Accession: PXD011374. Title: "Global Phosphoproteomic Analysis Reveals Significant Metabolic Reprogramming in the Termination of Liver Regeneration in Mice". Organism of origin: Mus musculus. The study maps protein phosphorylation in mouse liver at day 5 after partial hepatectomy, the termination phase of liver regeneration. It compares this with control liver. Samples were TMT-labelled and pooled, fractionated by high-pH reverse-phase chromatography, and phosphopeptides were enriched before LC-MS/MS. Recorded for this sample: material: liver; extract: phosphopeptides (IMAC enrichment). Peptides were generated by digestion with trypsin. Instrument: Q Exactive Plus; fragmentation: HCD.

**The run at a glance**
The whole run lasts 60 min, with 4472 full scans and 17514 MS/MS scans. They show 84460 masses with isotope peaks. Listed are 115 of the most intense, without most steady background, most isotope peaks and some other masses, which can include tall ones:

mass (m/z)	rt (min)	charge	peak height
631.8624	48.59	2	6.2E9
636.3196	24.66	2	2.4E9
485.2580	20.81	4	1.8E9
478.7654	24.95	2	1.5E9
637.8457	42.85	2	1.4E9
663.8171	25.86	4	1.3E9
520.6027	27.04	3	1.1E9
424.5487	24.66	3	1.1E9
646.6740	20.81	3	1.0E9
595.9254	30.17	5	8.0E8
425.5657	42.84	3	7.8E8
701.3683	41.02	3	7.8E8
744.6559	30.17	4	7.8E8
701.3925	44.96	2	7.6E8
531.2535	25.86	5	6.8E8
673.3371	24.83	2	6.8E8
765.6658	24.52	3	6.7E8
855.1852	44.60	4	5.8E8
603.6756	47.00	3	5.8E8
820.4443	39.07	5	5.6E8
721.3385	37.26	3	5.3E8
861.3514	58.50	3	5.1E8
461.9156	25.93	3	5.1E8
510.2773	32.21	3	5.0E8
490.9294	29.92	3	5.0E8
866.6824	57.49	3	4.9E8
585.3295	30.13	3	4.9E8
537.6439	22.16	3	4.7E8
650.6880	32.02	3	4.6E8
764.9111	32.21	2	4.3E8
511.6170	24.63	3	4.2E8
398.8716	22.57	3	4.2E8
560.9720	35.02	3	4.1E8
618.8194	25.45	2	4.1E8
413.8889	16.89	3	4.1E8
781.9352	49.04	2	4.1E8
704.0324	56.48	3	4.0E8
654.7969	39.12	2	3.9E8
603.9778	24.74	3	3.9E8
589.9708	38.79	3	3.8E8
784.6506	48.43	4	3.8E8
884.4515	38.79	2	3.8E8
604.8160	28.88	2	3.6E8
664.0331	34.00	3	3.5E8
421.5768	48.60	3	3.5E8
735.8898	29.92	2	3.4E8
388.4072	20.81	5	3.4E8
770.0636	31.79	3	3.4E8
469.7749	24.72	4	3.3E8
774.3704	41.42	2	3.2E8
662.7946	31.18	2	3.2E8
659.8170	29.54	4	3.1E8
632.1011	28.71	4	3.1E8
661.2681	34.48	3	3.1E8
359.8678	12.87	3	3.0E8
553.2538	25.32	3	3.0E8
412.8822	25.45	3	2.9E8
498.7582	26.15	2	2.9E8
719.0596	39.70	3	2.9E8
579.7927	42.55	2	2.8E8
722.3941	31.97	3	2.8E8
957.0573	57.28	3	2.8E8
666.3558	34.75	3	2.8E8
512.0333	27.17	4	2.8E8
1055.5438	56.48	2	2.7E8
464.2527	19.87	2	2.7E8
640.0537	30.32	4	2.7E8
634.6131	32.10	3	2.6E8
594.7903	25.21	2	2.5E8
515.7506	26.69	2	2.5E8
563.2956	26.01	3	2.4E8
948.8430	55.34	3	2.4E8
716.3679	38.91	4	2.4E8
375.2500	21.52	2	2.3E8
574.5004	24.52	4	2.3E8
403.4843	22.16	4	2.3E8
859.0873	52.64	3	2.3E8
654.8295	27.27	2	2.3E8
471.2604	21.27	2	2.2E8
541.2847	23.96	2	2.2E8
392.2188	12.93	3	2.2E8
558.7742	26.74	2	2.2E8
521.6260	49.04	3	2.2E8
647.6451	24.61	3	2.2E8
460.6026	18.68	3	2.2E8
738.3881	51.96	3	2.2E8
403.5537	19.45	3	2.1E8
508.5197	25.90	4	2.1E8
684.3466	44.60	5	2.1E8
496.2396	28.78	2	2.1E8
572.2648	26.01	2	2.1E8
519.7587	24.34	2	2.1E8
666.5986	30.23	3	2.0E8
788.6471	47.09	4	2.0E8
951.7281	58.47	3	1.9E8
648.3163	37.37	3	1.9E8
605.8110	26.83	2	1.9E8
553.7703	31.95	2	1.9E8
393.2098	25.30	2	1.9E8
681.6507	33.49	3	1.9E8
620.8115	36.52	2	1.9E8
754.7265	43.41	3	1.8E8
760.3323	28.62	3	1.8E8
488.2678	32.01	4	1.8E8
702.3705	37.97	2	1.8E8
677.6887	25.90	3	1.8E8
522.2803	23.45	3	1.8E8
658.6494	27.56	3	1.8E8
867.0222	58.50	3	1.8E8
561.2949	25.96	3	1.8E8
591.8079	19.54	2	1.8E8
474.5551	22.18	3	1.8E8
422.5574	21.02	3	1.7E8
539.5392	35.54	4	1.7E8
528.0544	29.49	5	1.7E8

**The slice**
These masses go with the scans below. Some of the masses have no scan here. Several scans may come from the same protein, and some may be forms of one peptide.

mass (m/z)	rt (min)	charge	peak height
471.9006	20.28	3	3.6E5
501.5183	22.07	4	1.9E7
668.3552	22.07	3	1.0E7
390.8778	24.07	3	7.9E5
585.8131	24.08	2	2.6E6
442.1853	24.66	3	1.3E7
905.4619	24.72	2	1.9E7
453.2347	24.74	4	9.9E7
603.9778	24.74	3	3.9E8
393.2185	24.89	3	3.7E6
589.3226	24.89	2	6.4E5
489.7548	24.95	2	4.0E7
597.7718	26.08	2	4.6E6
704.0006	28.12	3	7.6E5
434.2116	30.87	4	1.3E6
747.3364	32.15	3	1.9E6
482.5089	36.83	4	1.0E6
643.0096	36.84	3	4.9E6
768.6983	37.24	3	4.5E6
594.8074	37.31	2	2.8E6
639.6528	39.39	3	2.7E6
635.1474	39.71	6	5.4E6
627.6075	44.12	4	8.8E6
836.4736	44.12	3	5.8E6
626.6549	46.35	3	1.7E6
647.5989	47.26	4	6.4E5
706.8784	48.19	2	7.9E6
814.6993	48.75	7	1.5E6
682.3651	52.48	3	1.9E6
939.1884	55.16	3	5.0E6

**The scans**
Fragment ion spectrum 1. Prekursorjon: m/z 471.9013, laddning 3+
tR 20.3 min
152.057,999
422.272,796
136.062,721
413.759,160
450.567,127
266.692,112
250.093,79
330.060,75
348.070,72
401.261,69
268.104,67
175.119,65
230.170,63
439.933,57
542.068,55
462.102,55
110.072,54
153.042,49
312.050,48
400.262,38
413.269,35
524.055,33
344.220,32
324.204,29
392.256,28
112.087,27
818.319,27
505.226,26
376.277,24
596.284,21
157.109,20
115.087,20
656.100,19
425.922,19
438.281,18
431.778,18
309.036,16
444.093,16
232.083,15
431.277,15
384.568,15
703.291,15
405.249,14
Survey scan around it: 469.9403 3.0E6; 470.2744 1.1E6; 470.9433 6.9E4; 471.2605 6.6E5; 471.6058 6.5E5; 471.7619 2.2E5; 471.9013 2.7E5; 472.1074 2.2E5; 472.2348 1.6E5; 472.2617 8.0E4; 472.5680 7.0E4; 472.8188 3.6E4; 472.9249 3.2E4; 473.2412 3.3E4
Labelled peaks:
- 175.119: y1 +R
- 266.692: y2²⁺ +K(+229.16)
- 324.204: y3²⁺ +D
- 505.226: b2 +(+229.16)-C(+57.02)D
- 157.109: y1-H2O
- 703.291: b4-CH4SO
- 818.319: b5-CH4SO
- 450.567: prec-CH4SO³⁺
- 112.087: immonium R-NH3
- 230.170: tag ion
Ranked matches:
* (+229.16)-C(+57.02)DM(+15.99)DDK(+229.16)R (prob. 45%)

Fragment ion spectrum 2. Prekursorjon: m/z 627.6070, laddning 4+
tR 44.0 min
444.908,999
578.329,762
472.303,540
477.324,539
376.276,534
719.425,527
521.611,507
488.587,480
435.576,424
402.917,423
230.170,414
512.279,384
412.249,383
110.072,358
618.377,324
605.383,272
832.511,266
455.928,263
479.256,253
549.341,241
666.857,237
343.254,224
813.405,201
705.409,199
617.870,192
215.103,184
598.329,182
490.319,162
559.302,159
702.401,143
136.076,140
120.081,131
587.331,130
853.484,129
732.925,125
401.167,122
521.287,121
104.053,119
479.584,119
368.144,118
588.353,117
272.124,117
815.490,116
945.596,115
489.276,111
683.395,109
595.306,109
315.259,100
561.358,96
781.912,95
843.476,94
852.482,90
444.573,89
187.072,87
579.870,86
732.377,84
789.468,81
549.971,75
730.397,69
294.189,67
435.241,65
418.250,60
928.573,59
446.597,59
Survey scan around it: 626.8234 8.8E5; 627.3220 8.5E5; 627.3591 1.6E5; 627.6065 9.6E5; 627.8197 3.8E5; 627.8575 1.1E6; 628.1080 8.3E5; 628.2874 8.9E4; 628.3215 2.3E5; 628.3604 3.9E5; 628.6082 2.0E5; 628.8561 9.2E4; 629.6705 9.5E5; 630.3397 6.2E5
Labelled peaks:
- 376.276: y1 +K(+229.16)
- 477.324: y2 +T
- 605.383: y3 +Q
- 719.425: y4 +N
- 832.511: y5 +L
- 945.596: y6 +I
- 588.353: y8²⁺ +MV
- 343.254: b1 +(+229.16)-I
- 521.287: b5²⁺
- 598.329: b7²⁺ +PG
- 666.857: b8²⁺ +H
- 444.908: b8³⁺
- 732.377: b9²⁺ +M
- 488.587: b9³⁺
- 781.912: b10²⁺ +V
- 521.611: b10³⁺
- 559.302: b11³⁺ +I
- 294.189: y3-H2O²⁺
- 702.401: y4-NH3
- 815.490: y5-NH3
- 928.573: y6-NH3
- 472.303: b5-H3PO4²⁺
- 549.341: b7-H3PO4²⁺
- 617.870: b8-H3PO4²⁺
- 683.395: b9-H3PO4²⁺
- 732.925: b10-H3PO4²⁺
- 789.468: b11-H3PO4²⁺
- 315.259: a1
- 104.053: immonium M
- 110.072: immonium H
- 230.170: tag ion
Ranked matches:
* (+229.16)-ISSK(+229.16)S(+79.97)PGHMVILNQTK(+229.16) (prob. 65%)
* (+229.16)-IS(+79.97)SK(+229.16)SPGHMVILNQTK(+229.16) (prob. 20%)
* (+229.16)-ISS(+79.97)K(+229.16)SPGHMVILNQTK(+229.16) (prob. 15%)

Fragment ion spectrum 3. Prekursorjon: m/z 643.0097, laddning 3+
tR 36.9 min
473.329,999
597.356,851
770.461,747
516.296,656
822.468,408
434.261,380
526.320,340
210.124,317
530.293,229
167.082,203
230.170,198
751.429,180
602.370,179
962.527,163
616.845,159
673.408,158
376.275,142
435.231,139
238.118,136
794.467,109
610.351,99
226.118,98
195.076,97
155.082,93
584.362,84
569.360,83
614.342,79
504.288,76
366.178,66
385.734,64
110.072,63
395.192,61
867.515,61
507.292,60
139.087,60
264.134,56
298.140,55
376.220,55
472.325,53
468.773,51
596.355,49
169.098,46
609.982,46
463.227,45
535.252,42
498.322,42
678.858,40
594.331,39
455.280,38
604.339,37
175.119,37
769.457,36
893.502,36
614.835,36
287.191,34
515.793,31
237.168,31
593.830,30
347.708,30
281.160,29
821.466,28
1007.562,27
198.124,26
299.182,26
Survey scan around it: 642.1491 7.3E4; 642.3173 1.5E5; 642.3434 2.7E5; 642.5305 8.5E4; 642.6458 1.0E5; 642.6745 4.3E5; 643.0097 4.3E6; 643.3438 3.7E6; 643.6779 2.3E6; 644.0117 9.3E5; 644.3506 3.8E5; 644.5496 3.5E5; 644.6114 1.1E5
Labelled peaks:
- 376.275: y1 +K(+229.16)
- 473.329: y2 +P
- 237.168: y2²⁺
- 602.370: y3 +E
- 673.408: y4 +A
- 770.461: y5 +P
- 385.734: y5²⁺
- 867.515: y6 +P
- 434.261: y6²⁺
- 287.191: b1 +(+229.16)-G
- 455.280: b3 +PA
- 526.320: b4 +A
- 597.356: b5 +A
- 751.429: b7 +PG
- 822.468: b8 +A
- 893.502: b9 +A
- 584.362: y3-H2O
- 468.773: y7-H3PO4²⁺
- 504.288: y8-H3PO4²⁺
- 616.845: y11-H3PO4²⁺
- 962.527: b10-H3PO4
- 498.322: a4
- 569.360: a5
- 794.467: a8
- 610.351: prec-H3PO4³⁺
- 155.082: PG internal
- 169.098: PA internal
- 226.118: APG internal
- 298.140: PAE internal
- 395.192: PPAE internal
- 230.170: tag ion
Ranked matches:
* (+229.16)-GPAAAPGAAS(+79.97)PPAEPK(+229.16) (prob. 99%)

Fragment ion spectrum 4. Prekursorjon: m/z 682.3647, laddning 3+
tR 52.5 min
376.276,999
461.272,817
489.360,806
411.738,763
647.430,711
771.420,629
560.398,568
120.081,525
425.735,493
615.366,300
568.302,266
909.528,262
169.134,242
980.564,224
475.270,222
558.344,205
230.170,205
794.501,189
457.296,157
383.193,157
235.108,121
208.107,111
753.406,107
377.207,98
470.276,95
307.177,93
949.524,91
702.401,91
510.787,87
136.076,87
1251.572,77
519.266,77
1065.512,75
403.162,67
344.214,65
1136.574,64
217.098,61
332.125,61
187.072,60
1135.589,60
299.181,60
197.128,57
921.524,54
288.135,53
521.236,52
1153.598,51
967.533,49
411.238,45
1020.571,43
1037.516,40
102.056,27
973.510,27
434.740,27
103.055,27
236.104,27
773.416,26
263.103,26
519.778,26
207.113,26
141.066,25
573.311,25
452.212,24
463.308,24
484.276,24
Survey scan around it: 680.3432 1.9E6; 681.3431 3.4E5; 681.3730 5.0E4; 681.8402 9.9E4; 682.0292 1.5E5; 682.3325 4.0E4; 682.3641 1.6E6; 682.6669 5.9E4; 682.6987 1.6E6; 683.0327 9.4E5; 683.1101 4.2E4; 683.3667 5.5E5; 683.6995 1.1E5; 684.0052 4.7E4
Labelled peaks:
- 376.276: y1 +K(+229.16)
- 489.360: y2 +I
- 560.398: y3 +A
- 647.430: y4 +S
- 794.501: y5 +F
- 909.528: y6 +D
- 980.564: y7 +A
- 344.214: b1 +(+229.16)-N
- 457.296: b2 +I
- 558.344: b3 +T
- 615.366: b4 +G
- 702.401: b5 +S
- 1065.512: b8 +S(+79.97)PV
- 1136.574: b9 +A
- 1251.572: b10 +D
- 771.420: b6-H3PO4
- 967.533: b8-H3PO4
- 1153.598: b10-H3PO4
- 169.134: PV-CO internal
- 187.072: AD internal
- 197.128: PV internal
- 207.113: FS-CO internal
- 217.098: FS-H2O internal
- 235.108: FS internal
- 263.103: DF internal
- 383.193: PVAD internal
- 120.081: immonium F
- 230.170: tag ion
Ranked matches:
* (+229.16)-NITGSS(+79.97)PVADFSAIK(+229.16) (prob. 98%)

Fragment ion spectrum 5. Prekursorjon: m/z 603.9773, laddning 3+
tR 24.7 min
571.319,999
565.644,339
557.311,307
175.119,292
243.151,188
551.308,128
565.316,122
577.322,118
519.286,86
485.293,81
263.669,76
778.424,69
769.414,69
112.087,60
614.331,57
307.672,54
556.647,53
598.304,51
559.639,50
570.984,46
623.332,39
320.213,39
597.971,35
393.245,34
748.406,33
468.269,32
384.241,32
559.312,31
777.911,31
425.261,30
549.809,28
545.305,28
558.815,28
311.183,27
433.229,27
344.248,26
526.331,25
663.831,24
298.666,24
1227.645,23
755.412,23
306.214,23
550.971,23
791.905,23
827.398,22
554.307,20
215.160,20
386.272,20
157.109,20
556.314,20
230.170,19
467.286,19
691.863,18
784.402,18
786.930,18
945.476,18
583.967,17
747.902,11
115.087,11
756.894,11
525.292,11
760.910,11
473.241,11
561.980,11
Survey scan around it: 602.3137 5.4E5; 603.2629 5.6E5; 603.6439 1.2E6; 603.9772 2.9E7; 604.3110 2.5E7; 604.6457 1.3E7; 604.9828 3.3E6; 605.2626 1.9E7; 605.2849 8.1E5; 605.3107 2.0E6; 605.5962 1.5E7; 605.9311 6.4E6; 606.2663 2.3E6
Labelled peaks:
- 175.119: y1 +R
- 485.293: y4 +PGR
- 243.151: y4²⁺
- 307.672: y5²⁺ +E
- 945.476: y8 +TTE
- 473.241: y8²⁺
- 386.272: b1 +(+229.16)-R
- 433.229: b5²⁺
- 157.109: y1-H2O
- 467.286: y4-H2O
- 468.269: y4-NH3
- 298.666: y5-H2O²⁺
- 827.398: y7-NH3
- 526.331: b3-H3PO4
- 263.669: b3-H3PO4²⁺
- 320.213: b4-H3PO4²⁺
- 384.241: b5-H3PO4²⁺
- 549.809: b8-H3PO4²⁺
- 1227.645: b9-H3PO4
- 769.414: b12-H3PO4²⁺
- 571.319: prec-H3PO4³⁺
- 597.971: prec-H2O³⁺
- 598.304: prec-NH3³⁺
- 311.183: PGR internal
- 112.087: immonium R-NH3
- 230.170: tag ion
Ranked matches:
* (+229.16)-RAS(+79.97)LQTTEEPGRR (prob. 99%)

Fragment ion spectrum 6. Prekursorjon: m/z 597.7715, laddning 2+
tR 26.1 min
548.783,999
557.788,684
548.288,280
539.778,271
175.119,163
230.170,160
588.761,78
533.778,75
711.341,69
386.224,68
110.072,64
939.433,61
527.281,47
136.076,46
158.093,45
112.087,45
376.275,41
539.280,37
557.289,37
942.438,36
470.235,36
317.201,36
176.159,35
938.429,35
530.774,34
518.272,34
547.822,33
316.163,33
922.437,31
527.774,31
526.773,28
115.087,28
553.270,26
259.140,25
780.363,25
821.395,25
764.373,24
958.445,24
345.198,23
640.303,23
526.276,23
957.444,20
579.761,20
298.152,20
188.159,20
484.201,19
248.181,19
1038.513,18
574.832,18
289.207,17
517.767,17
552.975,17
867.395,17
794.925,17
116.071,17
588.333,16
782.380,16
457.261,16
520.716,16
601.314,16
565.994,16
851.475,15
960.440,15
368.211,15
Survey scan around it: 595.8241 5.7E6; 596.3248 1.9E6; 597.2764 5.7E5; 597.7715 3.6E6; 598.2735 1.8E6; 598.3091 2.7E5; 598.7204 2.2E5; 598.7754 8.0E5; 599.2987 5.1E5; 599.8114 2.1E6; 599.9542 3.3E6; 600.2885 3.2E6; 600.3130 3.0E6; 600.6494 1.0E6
Labelled peaks:
- 175.119: y1 +R
- 553.270: y5
- 640.303: y6 +S
- 711.341: y7 +A
- 317.201: b1 +(+229.16)-S
- 484.201: b2 +S(+79.97)
- 158.093: y1-NH3
- 259.140: y2-NH3
- 316.163: y3-NH3
- 780.363: y8-H3PO4
- 386.224: b2-H3PO4
- 457.261: b3-H3PO4
- 601.314: b5-H3PO4
- 764.373: b6-H3PO4
- 821.395: b7-H3PO4
- 922.437: b8-H3PO4
- 289.207: a1
- 548.783: prec-H3PO4²⁺
- 588.761: prec-H2O²⁺
- 112.087: immonium R-NH3
- 136.076: immonium Y
- 230.170: tag ion
Ranked matches:
* (+229.16)-SS(+79.97)ASGYGTR (prob. 95%)

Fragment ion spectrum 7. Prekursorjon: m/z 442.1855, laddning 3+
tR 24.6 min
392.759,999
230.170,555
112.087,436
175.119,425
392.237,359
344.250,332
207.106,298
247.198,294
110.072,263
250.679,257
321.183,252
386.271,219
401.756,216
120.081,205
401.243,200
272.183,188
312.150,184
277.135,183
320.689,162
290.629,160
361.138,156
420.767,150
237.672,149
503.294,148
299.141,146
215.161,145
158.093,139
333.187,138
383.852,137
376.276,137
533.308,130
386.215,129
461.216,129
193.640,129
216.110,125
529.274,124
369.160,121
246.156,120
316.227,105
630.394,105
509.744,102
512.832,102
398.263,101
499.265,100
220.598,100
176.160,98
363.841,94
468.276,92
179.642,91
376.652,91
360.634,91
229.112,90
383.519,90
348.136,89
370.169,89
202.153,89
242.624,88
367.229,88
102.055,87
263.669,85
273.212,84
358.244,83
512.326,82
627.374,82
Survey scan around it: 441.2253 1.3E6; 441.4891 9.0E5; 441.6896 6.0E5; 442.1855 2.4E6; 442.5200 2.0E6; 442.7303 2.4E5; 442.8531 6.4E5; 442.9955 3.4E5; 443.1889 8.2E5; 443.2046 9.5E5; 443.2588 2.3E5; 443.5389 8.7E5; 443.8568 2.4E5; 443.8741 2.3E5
Labelled peaks: nothing assigned
Ranked matches: no confident match

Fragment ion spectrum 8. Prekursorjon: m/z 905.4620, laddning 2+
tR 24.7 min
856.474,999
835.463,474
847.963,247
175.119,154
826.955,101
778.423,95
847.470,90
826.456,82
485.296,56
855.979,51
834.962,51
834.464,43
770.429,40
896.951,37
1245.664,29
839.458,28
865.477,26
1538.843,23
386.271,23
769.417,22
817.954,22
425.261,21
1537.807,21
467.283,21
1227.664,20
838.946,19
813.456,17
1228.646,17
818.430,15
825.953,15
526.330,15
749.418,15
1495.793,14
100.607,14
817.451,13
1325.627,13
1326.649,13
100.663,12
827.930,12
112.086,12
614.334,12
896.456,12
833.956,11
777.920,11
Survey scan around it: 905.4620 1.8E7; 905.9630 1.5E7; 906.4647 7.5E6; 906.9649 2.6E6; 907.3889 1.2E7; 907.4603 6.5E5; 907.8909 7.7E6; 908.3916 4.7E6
Labelled peaks:
- 175.119: y1 +R
- 485.296: y4 +PGR
- 614.334: y5 +E
- 386.271: b1 +(+229.16)-R
- 1325.627: b9
- 467.283: y4-H2O
- 526.330: b3-H3PO4
- 1227.664: b9-H3PO4
- 769.417: b12-H3PO4²⁺
- 856.474: prec-H3PO4²⁺
- 896.456: prec-H2O²⁺
- 896.951: prec-NH3²⁺
- 112.086: immonium R-NH3
Ranked matches:
* (+229.16)-RAS(+79.97)LQTTEEPGRR (prob. 40%)
* (+229.16)-RASLQT(+79.97)TEEPGRR (prob. 25%)
* (+229.16)-RASLQTT(+79.97)EEPGRR (prob. 20%)

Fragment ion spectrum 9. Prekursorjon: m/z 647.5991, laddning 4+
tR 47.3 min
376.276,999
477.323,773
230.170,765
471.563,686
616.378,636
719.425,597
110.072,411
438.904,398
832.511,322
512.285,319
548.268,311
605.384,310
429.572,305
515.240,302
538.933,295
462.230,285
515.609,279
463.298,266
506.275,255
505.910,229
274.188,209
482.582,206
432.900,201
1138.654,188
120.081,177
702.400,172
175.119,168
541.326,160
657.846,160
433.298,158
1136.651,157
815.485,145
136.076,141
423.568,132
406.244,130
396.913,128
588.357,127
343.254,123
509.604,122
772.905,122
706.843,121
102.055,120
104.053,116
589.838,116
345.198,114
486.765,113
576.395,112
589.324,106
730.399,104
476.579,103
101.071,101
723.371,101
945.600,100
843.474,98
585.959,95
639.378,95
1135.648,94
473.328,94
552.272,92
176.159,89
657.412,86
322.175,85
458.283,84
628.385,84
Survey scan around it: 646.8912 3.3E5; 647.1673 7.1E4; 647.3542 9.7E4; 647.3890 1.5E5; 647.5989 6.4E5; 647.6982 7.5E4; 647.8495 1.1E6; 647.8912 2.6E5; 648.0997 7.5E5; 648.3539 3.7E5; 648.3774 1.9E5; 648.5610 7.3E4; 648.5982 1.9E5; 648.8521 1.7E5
Labelled peaks:
- 376.276: y1 +K(+229.16)
- 477.323: y2 +T
- 605.384: y3 +Q
- 719.425: y4 +N
- 832.511: y5 +L
- 945.600: y6 +I
- 588.357: y8²⁺ +MV
- 343.254: b1 +(+229.16)-I
- 706.843: b8²⁺
- 471.563: b8³⁺
- 515.240: b9³⁺ +M
- 548.268: b10³⁺ +V
- 585.959: b11³⁺ +I
- 702.400: y4-NH3
- 815.485: y5-NH3
- 512.285: b5-H3PO4²⁺
- 552.272: b5-H2O²⁺
- 589.324: b7-H3PO4²⁺
- 657.846: b8-H3PO4²⁺
- 723.371: b9-H3PO4²⁺
- 772.905: b10-H3PO4²⁺
- 101.071: immonium Q
- 104.053: immonium M
- 110.072: immonium H
- 230.170: tag ion
Ranked matches:
* (+229.16)-IS(+79.97)SK(+229.16)S(+79.97)PGHMVILNQTK(+229.16) (prob. 45%)
* (+229.16)-ISS(+79.97)K(+229.16)S(+79.97)PGHMVILNQTK(+229.16) (prob. 35%)
* (+229.16)-IS(+79.97)S(+79.97)K(+229.16)SPGHMVILNQTK(+229.16) (prob. 15%)

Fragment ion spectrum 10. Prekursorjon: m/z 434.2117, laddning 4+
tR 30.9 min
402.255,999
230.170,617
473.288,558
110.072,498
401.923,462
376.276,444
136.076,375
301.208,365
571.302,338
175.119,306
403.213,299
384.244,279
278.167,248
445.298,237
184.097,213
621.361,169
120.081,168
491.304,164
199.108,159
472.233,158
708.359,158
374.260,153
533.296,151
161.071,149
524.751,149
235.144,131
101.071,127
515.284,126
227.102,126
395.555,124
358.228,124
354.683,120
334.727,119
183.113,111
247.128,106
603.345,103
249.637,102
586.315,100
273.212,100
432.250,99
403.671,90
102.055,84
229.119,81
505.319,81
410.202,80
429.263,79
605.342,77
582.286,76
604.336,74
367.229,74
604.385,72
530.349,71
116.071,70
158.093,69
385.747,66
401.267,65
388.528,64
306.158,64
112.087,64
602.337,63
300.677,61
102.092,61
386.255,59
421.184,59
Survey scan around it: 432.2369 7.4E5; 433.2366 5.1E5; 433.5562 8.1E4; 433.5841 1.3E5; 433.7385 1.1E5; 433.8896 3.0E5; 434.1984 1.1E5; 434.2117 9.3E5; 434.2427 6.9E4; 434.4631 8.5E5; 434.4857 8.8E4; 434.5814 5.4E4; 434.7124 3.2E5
Labelled peaks:
- 175.119: y1 +R
- 306.158: y2 +M
- 403.213: y3 +P
- 403.671: y6²⁺ +HVS(+79.97)
- 421.184: y10³⁺
- 301.208: b1 +(+229.16)-A
- 402.255: b2 +T
- 473.288: b3 +A
- 158.093: y1-NH3
- 472.233: y4-H3PO4
- 571.302: y5-H3PO4
- 708.359: y6-H3PO4
- 354.683: y6-H3PO4²⁺
- 582.286: y10-H3PO4²⁺
- 384.244: b2-H2O
- 273.212: a1
- 374.260: a2
- 445.298: a3
- 101.071: immonium Q
- 110.072: immonium H
- 112.087: immonium R-NH3
- 230.170: tag ion
Ranked matches:
* (+229.16)-ATAPQTQ(+0.98)HVS(+79.97)PMR (prob. 30%)
* (+229.16)-ATAPQ(+0.98)TQHVS(+79.97)PMR (prob. 30%)
* (+229.16)-ATAPQTQHVS(+79.97)PMR as its M+1 isotope (prob. 25%)

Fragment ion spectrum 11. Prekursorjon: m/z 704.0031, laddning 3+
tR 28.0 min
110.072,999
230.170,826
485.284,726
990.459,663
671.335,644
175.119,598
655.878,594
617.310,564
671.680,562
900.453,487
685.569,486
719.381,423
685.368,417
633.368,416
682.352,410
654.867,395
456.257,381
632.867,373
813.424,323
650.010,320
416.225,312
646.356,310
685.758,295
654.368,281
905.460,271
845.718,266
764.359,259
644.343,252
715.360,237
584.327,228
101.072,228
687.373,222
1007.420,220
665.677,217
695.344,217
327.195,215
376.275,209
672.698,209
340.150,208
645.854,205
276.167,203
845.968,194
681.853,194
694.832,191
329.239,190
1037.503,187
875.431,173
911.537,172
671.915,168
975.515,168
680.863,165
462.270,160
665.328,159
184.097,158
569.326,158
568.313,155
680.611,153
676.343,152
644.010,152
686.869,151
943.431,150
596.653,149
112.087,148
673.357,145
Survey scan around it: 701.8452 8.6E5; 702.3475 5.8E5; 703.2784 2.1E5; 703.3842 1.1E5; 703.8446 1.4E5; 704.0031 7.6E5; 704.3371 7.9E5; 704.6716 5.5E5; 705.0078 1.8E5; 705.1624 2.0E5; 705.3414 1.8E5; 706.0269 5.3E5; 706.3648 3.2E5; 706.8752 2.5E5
Labelled peaks:
- 175.119: y1 +R
- 485.284: y4 +PVN
- 975.515: b8
- 813.424: y8-H3PO4
- 900.453: y9-H3PO4
- 1037.503: y10-H3PO4
- 569.326: b5-CH4SO
- 671.335: prec-H3PO4³⁺
- 101.072: immonium Q
- 110.072: immonium H
- 112.087: immonium R-NH3
- 230.170: tag ion
Ranked matches:
* (+229.16)-AGAGM(+15.99)ITQHSSTAS(+79.97)PVNR (prob. 55%)
* (+229.16)-AGAGM(+15.99)ITQHSS(+79.97)TASPVNR (prob. 5%)
* (+229.16)-SQGDM(+15.99)QDLNGNNQSVTR as its M+1 isotope (prob. 5%)

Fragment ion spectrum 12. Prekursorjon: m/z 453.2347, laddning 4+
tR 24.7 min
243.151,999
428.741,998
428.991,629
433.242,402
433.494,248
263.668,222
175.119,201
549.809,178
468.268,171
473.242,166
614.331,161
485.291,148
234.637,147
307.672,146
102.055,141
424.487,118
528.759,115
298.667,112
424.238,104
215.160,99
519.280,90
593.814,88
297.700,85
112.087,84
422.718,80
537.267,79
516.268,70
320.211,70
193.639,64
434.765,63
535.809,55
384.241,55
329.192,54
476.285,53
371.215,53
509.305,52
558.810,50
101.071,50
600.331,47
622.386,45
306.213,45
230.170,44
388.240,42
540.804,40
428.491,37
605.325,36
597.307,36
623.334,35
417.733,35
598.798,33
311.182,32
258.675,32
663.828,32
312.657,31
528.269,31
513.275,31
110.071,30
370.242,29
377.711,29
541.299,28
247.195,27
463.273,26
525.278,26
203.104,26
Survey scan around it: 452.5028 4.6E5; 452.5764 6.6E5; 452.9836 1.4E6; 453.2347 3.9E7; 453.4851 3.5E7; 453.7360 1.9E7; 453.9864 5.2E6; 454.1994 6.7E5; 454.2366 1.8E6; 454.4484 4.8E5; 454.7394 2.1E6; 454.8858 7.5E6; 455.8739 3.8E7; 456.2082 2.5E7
Same neutral mass as scan 5, at another charge and at about the same time. Recurring here: scan 5's y1, y4, y4²⁺, y5²⁺ and y8²⁺.
Labelled peaks:
- 175.119: y1 +R
- 388.240: y3 +GR
- 485.291: y4 +P
- 243.151: y4²⁺
- 614.331: y5 +E
- 307.672: y5²⁺
- 422.718: y7²⁺ +TE
- 473.242: y8²⁺ +T
- 537.267: y9²⁺ +Q
- 593.814: y10²⁺ +L
- 193.639: b1²⁺ +(+229.16)-R
- 312.657: b3²⁺ +AS(+79.97)
- 598.798: b8²⁺
- 371.215: y3-NH3
- 468.268: y4-NH3
- 234.637: y4-NH3²⁺
- 597.307: y5-NH3
- 298.667: y5-H2O²⁺
- 528.269: y9-H2O²⁺
- 528.759: y9-NH3²⁺
- 263.668: b3-H3PO4²⁺
- 320.211: b4-H3PO4²⁺
- 384.241: b5-H3PO4²⁺
- 434.765: b6-H3PO4²⁺
- 549.809: b8-H3PO4²⁺
- 428.741: prec-H3PO4⁴⁺
- 203.104: TT internal
- 311.182: PGR internal
- 101.071: immonium Q
- 102.055: immonium E
- 112.087: immonium R-NH3
- 230.170: tag ion
- 428.991: prec-H3PO4⁴⁺ isotope
Ranked matches:
* (+229.16)-RAS(+79.97)LQTTEEPGRR (prob. 99%)

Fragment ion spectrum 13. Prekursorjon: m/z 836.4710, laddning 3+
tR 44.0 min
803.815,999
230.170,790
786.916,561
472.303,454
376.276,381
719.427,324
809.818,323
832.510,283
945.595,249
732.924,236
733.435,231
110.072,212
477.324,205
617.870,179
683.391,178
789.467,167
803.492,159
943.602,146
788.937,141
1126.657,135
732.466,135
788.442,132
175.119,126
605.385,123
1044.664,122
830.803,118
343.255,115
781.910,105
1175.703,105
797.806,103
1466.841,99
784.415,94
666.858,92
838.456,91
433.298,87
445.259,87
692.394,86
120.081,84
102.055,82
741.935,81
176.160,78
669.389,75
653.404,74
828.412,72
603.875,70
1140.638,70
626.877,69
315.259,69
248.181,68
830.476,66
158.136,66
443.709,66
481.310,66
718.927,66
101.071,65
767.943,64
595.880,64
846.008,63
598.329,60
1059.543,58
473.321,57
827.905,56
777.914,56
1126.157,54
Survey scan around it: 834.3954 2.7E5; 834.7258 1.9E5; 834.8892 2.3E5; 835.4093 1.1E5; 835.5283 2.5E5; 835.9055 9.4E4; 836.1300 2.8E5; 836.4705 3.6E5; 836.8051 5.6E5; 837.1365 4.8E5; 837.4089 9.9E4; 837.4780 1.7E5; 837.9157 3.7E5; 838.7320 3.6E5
Labelled peaks:
- 376.276: y1 +K(+229.16)
- 477.324: y2 +T
- 605.385: y3 +Q
- 719.427: y4 +N
- 832.510: y5 +L
- 945.595: y6 +I
- 1044.664: y7 +V
- 1175.703: y8 +M
- 1466.841: y11 +PGH
- 343.255: b1 +(+229.16)-I
- 598.329: b7²⁺
- 666.858: b8²⁺ +H
- 781.910: b10²⁺ +MV
- 838.456: b11²⁺ +I
- 943.602: b5-H3PO4
- 472.303: b5-H3PO4²⁺
- 617.870: b8-H3PO4²⁺
- 683.391: b9-H3PO4²⁺
- 732.924: b10-H3PO4²⁺
- 789.467: b11-H3PO4²⁺
- 846.008: b12-H3PO4²⁺
- 315.259: a1
- 803.815: prec-H3PO4³⁺
- 830.476: prec-H2O³⁺
- 830.803: prec-NH3³⁺
- 101.071: immonium Q
- 110.072: immonium H
- 230.170: tag ion
Ranked matches:
* (+229.16)-ISSK(+229.16)S(+79.97)PGHMVILNQTK(+229.16) (prob. 90%)

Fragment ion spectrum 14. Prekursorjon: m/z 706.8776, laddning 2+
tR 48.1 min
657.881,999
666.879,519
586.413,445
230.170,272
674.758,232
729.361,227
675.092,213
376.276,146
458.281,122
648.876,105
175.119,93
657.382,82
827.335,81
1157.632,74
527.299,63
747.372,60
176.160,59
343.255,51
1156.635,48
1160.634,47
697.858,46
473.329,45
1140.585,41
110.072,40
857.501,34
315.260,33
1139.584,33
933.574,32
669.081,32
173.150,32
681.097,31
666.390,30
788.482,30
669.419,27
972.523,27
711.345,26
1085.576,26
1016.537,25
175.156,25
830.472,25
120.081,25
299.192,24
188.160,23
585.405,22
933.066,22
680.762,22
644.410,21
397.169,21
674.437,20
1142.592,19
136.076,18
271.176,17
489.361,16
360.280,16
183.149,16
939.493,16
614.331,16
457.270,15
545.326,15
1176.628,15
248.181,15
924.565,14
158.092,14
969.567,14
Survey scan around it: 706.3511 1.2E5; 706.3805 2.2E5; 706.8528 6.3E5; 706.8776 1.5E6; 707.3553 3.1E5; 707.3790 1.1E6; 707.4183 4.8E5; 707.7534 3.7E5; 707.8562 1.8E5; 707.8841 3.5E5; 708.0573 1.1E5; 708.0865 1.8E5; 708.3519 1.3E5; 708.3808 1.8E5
Labelled peaks:
- 376.276: y1 +K(+229.16)
- 489.361: y2 +L
- 586.413: y3 +P
- 343.255: b1 +(+229.16)-L
- 458.281: b2 +D
- 827.335: b5 +S(+79.97)SD
- 857.501: y6-H3PO4
- 972.523: y7-H3PO4
- 527.299: b3-H3PO4
- 614.331: b4-H3PO4
- 729.361: b5-H3PO4
- 939.493: b7-H3PO4
- 315.260: a1
- 657.881: prec-H3PO4²⁺
- 230.170: tag ion
Ranked matches:
* (+229.16)-LDS(+79.97)SDPLK(+229.16) (prob. 95%)

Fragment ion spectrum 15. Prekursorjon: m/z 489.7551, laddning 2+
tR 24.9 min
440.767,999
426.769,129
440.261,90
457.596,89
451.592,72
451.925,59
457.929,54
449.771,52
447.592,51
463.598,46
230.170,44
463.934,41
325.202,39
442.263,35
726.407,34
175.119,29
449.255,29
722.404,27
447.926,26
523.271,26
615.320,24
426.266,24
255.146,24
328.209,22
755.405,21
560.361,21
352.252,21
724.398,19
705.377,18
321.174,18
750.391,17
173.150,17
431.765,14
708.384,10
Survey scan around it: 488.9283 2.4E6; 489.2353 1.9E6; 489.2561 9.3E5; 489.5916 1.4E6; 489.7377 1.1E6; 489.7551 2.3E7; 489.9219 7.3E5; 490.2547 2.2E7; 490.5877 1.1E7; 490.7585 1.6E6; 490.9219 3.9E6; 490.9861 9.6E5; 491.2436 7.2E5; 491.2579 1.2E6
Labelled peaks: nothing assigned
Ranked matches: no peptide assigned

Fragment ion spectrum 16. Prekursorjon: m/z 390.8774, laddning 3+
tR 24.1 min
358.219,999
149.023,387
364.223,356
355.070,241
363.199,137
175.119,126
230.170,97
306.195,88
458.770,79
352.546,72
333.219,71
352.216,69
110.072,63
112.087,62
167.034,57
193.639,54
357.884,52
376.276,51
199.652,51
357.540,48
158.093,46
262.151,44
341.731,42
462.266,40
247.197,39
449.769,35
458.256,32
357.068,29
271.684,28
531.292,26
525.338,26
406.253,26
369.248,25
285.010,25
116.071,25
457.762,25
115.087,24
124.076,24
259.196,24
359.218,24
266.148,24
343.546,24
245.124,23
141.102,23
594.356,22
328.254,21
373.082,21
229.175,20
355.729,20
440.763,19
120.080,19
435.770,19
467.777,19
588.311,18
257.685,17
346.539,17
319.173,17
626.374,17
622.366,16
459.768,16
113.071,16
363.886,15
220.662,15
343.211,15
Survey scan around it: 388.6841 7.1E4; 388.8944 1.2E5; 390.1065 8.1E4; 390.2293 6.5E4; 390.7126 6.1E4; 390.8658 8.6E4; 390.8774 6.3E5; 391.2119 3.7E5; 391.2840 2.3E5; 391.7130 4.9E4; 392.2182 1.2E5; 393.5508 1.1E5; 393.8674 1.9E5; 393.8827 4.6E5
Labelled peaks:
- 175.119: y1 +R
- 262.151: y2 +S
- 363.199: y3 +T
- 462.266: y4 +V
- 193.639: b1²⁺ +(+229.16)-R
- 271.684: b3²⁺ +VG
- 158.093: y1-NH3
- 245.124: y2-NH3
- 531.292: y5-H3PO4
- 266.148: y5-H3PO4²⁺
- 588.311: y6-H3PO4
- 525.338: b3-NH3
- 306.195: b4-H3PO4²⁺
- 355.729: b5-H3PO4²⁺
- 406.253: b6-H3PO4²⁺
- 449.769: b7-H3PO4²⁺
- 358.219: prec-H3PO4³⁺
- 112.087: immonium R-NH3
- 230.170: tag ion
Ranked matches:
* (+229.16)-RVGS(+79.97)VTSR (prob. 99%)

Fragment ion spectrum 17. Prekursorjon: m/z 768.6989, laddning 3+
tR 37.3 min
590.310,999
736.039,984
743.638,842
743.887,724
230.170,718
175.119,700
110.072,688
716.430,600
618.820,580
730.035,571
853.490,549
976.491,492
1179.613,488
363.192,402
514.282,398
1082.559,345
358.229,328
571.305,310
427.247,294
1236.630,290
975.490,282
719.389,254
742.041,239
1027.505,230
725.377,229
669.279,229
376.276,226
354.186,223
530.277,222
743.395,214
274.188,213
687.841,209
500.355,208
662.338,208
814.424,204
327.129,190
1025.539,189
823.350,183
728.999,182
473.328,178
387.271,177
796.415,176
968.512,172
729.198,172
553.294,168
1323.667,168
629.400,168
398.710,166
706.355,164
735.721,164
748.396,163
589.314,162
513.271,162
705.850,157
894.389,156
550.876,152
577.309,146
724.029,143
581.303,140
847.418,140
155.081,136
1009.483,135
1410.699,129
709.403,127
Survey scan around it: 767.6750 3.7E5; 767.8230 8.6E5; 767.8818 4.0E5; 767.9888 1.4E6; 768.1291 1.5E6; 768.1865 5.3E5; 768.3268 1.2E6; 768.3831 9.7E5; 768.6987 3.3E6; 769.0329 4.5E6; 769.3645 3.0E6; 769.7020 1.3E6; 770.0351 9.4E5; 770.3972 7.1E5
Labelled peaks:
- 175.119: y1 +R
- 274.188: y2 +V
- 387.271: y3 +I
- 500.355: y4 +L
- 629.400: y5 +E
- 716.430: y6 +S
- 853.490: y7 +H
- 427.247: y7²⁺
- 968.512: y8 +D
- 1025.539: y9 +G
- 513.271: y9²⁺
- 1082.559: y10 +G
- 1179.613: y11 +P
- 590.310: y11²⁺
- 1236.630: y12 +G
- 618.820: y12²⁺
- 1323.667: y13 +S
- 662.338: y13²⁺
- 1410.699: y14 +S
- 705.850: y14²⁺
- 358.229: b1 +(+229.16)-Q
- 669.279: b4 +S(+79.97)SG
- 823.350: b6 +PG
- 894.389: b7 +A
- 581.303: y11-H2O²⁺
- 514.282: b3-H3PO4
- 571.305: b4-H3PO4
- 725.377: b6-H3PO4
- 796.415: b7-H3PO4
- 1027.505: b10-H3PO4
- 736.039: prec-H3PO4³⁺
- 155.081: GP internal
- 327.129: PGGD internal
- 110.072: immonium H
- 230.170: tag ion
- 706.355: y14²⁺ isotope
Ranked matches:
* (+229.16)-QS(+79.97)SGPGASSGPGGDHSELIVR (prob. 60%)
* (+229.16)-QSS(+79.97)GPGASSGPGGDHSELIVR (prob. 35%)

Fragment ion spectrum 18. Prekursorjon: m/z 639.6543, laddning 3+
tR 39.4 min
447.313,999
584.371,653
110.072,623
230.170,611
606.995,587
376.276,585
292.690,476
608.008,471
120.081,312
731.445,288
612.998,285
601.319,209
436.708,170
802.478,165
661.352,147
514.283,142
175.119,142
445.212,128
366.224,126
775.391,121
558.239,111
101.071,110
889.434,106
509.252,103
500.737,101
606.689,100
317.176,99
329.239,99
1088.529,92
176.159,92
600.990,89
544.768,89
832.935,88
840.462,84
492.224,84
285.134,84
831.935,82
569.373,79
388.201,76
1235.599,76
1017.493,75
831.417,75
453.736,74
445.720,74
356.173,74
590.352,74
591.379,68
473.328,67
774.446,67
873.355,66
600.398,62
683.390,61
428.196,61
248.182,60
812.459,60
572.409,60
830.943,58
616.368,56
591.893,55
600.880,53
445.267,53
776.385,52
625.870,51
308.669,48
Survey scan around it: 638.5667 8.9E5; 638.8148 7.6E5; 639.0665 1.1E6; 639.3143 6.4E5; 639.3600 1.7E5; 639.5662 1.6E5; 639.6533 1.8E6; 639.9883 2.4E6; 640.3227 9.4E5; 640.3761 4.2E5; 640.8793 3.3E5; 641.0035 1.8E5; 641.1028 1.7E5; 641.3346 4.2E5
Labelled peaks:
- 376.276: y1 +K(+229.16)
- 447.313: y2 +A
- 584.371: y3 +H
- 292.690: y3²⁺
- 731.445: y4 +F
- 366.224: y4²⁺
- 802.478: y5 +A
- 514.283: b3-H3PO4
- 661.352: b4-H3PO4
- 775.391: b5-H3PO4
- 889.434: b6-H3PO4
- 1017.493: b7-H3PO4
- 1088.529: b8-H3PO4
- 1235.599: b9-H3PO4
- 606.995: prec-H3PO4³⁺
- 285.134: FH internal
- 356.173: AFH internal
- 101.071: immonium Q
- 110.072: immonium H
- 120.081: immonium F
- 230.170: tag ion
Ranked matches:
* (+229.16)-SQS(+79.97)FNNQAFHAK(+229.16) (prob. 75%)
* (+229.16)-S(+79.97)QSFNNQAFHAK(+229.16) (prob. 25%)

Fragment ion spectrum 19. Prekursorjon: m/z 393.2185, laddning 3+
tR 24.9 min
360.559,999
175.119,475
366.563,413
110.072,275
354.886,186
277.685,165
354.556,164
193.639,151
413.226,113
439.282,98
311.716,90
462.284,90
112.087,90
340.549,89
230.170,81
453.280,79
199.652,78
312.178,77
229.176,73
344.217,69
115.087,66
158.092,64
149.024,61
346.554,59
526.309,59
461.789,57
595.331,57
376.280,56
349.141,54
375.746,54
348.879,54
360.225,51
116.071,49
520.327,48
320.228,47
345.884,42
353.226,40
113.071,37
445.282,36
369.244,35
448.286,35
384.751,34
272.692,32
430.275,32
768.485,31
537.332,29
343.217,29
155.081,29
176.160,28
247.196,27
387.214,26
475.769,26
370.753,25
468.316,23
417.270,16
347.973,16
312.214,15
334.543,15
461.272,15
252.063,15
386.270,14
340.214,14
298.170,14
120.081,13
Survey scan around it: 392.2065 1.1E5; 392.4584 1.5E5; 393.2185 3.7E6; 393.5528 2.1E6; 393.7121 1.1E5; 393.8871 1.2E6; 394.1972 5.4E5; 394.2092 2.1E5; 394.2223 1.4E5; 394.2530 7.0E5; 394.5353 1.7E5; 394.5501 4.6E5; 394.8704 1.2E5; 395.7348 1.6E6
Labelled peaks:
- 175.119: y1 +R
- 312.178: y2 +H
- 413.226: y3 +T
- 526.309: y4 +L
- 386.270: b1 +(+229.16)-R
- 193.639: b1²⁺
- 158.092: y1-NH3
- 595.331: y5-H3PO4
- 298.170: y5-H3PO4²⁺
- 468.316: b2-NH3
- 277.685: b3-H3PO4²⁺
- 384.751: b5-H3PO4²⁺
- 453.280: b6-H3PO4²⁺
- 360.559: prec-H3PO4³⁺
- 387.214: prec-H2O³⁺
- 110.072: immonium H
- 112.087: immonium R-NH3
- 230.170: tag ion
Ranked matches:
* (+229.16)-RVS(+79.97)LTHR (prob. 99%)

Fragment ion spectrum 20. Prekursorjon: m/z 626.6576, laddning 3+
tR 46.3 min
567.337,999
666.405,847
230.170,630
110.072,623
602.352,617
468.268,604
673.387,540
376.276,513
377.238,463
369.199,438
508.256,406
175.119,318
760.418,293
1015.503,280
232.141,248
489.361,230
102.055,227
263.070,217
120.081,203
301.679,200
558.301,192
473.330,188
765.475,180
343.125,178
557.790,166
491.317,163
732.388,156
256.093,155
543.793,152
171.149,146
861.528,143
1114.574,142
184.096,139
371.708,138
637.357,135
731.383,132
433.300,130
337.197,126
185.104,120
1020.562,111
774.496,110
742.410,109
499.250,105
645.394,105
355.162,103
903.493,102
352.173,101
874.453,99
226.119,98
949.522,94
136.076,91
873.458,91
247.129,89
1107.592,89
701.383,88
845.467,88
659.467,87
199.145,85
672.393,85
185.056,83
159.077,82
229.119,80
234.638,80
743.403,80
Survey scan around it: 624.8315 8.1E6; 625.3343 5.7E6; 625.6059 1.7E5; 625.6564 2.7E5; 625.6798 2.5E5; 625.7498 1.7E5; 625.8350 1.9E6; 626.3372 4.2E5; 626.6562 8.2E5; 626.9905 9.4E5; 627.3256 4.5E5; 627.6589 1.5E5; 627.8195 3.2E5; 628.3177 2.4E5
Labelled peaks:
- 175.119: y1 +R
- 232.141: y2 +G
- 369.199: y3 +H
- 185.104: y3²⁺
- 468.268: y4 +V
- 234.638: y4²⁺
- 567.337: y5 +V
- 666.405: y6 +V
- 765.475: y7 +V
- 377.238: b1 +(+229.16)-F
- 602.352: b3 +PQ
- 673.387: b4 +A
- 760.418: b5 +S
- 352.173: y3-NH3
- 949.522: y9-H3PO4
- 1020.562: y10-H3PO4
- 1107.592: y11-H3PO4
- 742.410: b5-H2O
- 1015.503: b8-H3PO4
- 1114.574: b9-H3PO4
- 645.394: a4
- 159.077: AS internal
- 171.149: VV-CO internal
- 199.145: VV internal
- 226.119: PQ internal
- 110.072: immonium H
- 120.081: immonium F
- 230.170: tag ion
Ranked matches:
* (+229.16)-FPQASAS(+79.97)DVVVVHGR (prob. 98%)

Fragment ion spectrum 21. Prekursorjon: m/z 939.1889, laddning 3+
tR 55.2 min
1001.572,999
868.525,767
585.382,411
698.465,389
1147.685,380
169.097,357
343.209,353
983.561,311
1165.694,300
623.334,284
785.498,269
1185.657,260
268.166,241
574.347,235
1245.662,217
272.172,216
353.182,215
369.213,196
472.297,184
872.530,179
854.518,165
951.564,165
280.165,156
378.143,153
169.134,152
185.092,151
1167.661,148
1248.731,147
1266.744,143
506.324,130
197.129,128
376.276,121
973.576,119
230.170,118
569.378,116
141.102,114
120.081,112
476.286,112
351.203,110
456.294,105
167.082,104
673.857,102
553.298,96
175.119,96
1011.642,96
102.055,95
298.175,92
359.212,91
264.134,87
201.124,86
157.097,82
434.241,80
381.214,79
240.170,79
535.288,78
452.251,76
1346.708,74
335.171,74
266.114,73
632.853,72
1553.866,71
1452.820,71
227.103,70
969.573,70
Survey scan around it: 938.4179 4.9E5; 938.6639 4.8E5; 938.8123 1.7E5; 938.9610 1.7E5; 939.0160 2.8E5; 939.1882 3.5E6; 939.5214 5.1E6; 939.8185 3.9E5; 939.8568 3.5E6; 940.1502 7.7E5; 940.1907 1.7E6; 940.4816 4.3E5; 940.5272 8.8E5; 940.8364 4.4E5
Labelled peaks:
- 376.276: y1 +K(+229.16)
- 1245.662: y9
- 623.334: y9²⁺
- 1346.708: y10 +T
- 673.857: y10²⁺
- 359.212: b1 +(+229.16)-E
- 472.297: b2 +L
- 1147.685: y9-H3PO4
- 574.347: y9-H3PO4²⁺
- 1248.731: y10-H3PO4
- 102.055: immonium E
- 230.170: tag ion
Ranked matches:
* (+229.16)-ELRAEAAAVAGLSTPGS(+79.97)LHRAAK(+229.16) as its M+1 isotope (prob. 35%)

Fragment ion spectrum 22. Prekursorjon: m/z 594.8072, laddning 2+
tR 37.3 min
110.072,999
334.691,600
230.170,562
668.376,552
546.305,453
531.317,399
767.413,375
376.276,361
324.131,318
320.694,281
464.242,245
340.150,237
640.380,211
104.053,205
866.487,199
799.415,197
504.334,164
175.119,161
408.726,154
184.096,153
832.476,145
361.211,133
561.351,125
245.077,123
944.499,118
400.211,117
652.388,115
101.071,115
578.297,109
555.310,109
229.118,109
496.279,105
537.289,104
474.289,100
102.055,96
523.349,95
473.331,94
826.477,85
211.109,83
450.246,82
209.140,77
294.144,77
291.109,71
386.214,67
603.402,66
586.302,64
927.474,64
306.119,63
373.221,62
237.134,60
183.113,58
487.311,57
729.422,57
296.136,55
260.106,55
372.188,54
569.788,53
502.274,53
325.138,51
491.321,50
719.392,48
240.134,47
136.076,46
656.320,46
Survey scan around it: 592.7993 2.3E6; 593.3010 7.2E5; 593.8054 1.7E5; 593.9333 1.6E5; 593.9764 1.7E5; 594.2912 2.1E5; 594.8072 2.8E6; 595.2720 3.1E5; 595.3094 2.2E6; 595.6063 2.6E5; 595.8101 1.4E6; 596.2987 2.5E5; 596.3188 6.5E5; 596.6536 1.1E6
Labelled peaks: nothing assigned
Ranked matches: none found

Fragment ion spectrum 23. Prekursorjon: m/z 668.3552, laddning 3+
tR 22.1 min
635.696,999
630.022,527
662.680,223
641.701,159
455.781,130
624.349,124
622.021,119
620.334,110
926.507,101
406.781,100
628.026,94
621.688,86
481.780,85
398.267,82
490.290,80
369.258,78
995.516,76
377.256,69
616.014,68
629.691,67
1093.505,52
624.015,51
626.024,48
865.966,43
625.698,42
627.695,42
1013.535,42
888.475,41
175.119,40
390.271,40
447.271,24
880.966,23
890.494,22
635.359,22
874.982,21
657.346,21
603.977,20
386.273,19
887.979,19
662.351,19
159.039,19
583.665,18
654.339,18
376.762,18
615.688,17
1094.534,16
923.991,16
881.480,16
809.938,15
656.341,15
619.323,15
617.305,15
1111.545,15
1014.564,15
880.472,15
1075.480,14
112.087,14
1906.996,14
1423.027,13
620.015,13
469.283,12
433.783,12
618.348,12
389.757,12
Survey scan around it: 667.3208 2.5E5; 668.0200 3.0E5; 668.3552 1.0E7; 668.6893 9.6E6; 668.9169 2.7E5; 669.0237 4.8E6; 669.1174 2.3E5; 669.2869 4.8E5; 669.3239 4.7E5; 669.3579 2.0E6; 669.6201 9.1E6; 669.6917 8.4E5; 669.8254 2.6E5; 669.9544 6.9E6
Labelled peaks:
- 175.119: y1 +R
- 617.305: y6
- 926.507: y9 +PVL
- 1093.505: y10 +S(+79.97)
- 386.273: b1 +(+229.16)-R
- 398.267: b4²⁺ +RPR
- 455.781: b5²⁺ +D
- 389.757: b4-NH3²⁺
- 447.271: b5-NH3²⁺
- 490.290: b6-H3PO4²⁺
- 635.696: prec-H3PO4³⁺
- 662.351: prec-H2O³⁺
- 662.680: prec-NH3³⁺
- 112.087: immonium R-NH3
Ranked matches:
* (+229.16)-RRPRDS(+79.97)PVLSNSGPR (prob. 90%)

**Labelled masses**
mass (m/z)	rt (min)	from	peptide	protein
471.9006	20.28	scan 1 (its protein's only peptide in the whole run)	(+229.16)-C(+57.02)DM(+15.99)DDK(+229.16)R (only a guess)	Rab10, if the peptide is right (rests on one peptide)
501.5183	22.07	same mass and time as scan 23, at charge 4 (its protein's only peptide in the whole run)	(+229.16)-RRPRDS(+79.97)PVLSNSGPR	Atp13a1 (rests on one peptide)
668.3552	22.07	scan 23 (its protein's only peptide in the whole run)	(+229.16)-RRPRDS(+79.97)PVLSNSGPR	Atp13a1 (rests on one peptide)
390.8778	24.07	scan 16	(+229.16)-RVGS(+79.97)VTSR	Pkp4
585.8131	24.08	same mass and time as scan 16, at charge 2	(+229.16)-RVGS(+79.97)VTSR	Pkp4
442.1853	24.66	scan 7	unassigned	-
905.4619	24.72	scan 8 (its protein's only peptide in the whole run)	(+229.16)-RAS(+79.97)LQTTEEPGRR (site uncertain)	Mrap (rests on one peptide)
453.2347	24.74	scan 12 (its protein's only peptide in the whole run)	(+229.16)-RAS(+79.97)LQTTEEPGRR	Mrap (rests on one peptide)
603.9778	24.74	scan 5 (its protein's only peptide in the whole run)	(+229.16)-RAS(+79.97)LQTTEEPGRR	Mrap (rests on one peptide)
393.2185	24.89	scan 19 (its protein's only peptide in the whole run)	(+229.16)-RVS(+79.97)LTHR	Ppp1r16a (rests on one peptide)
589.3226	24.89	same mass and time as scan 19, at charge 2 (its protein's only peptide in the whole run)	(+229.16)-RVS(+79.97)LTHR	Ppp1r16a (rests on one peptide)
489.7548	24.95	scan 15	unassigned	-
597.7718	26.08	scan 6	(+229.16)-SS(+79.97)ASGYGTR	Sltm
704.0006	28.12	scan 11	(+229.16)-AGAGM(+15.99)ITQHSSTAS(+79.97)PVNR (uncertain)	Sltm, if the peptide is right
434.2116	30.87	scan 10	(+229.16)-ATAPQTQ(+0.98)HVS(+79.97)PMR (uncertain)	Eef1d
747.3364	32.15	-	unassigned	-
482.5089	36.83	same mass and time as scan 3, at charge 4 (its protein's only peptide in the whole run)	(+229.16)-GPAAAPGAAS(+79.97)PPAEPK(+229.16)	Ubqln2 (rests on one peptide)
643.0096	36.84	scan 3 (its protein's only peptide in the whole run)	(+229.16)-GPAAAPGAAS(+79.97)PPAEPK(+229.16)	Ubqln2 (rests on one peptide)
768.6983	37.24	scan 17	(+229.16)-QS(+79.97)SGPGASSGPGGDHSELIVR (site uncertain)	a variant or close relative of Eef1d
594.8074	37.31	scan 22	unassigned	-
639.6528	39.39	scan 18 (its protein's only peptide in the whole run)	(+229.16)-SQS(+79.97)FNNQAFHAK(+229.16) (site uncertain)	Ppp4r4 (rests on one peptide)
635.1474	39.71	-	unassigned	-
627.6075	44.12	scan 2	(+229.16)-ISSK(+229.16)S(+79.97)PGHMVILNQTK(+229.16) (site uncertain)	Sltm
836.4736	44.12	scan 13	(+229.16)-ISSK(+229.16)S(+79.97)PGHMVILNQTK(+229.16)	Sltm
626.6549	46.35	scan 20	(+229.16)-FPQASAS(+79.97)DVVVVHGR	Acaa1a
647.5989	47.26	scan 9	(+229.16)-IS(+79.97)SK(+229.16)S(+79.97)PGHMVILNQTK(+229.16) (site uncertain)	Sltm
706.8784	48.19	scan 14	(+229.16)-LDS(+79.97)SDPLK(+229.16)	Eps15
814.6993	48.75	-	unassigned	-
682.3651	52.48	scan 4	(+229.16)-NITGSS(+79.97)PVADFSAIK(+229.16)	Eps15
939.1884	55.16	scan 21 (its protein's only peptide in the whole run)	(+229.16)-ELRAEAAAVAGLSTPGS(+79.97)LHRAAK(+229.16) as its M+1 isotope (only a guess)	Agap2, if the peptide is right (rests on one peptide)

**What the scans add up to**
- Scans 2, 6, 9 and 13: 2 peptides of SAFB-like transcription modulator (Sltm, Q8CH25). These scans cover residues 548-563 and 919-927 of its 1031 residues. Scan 11 may belong here too.
- Scans 4 and 14: 2 peptides of Epidermal growth factor receptor substrate 15 (Eps15, P42567). These scans cover residues 319-333 and 796-803 of its 897 residues.
- Scans 10 and 17: 2 peptides of Elongation factor 1-delta (Eef1d, P57776) or of its close relatives.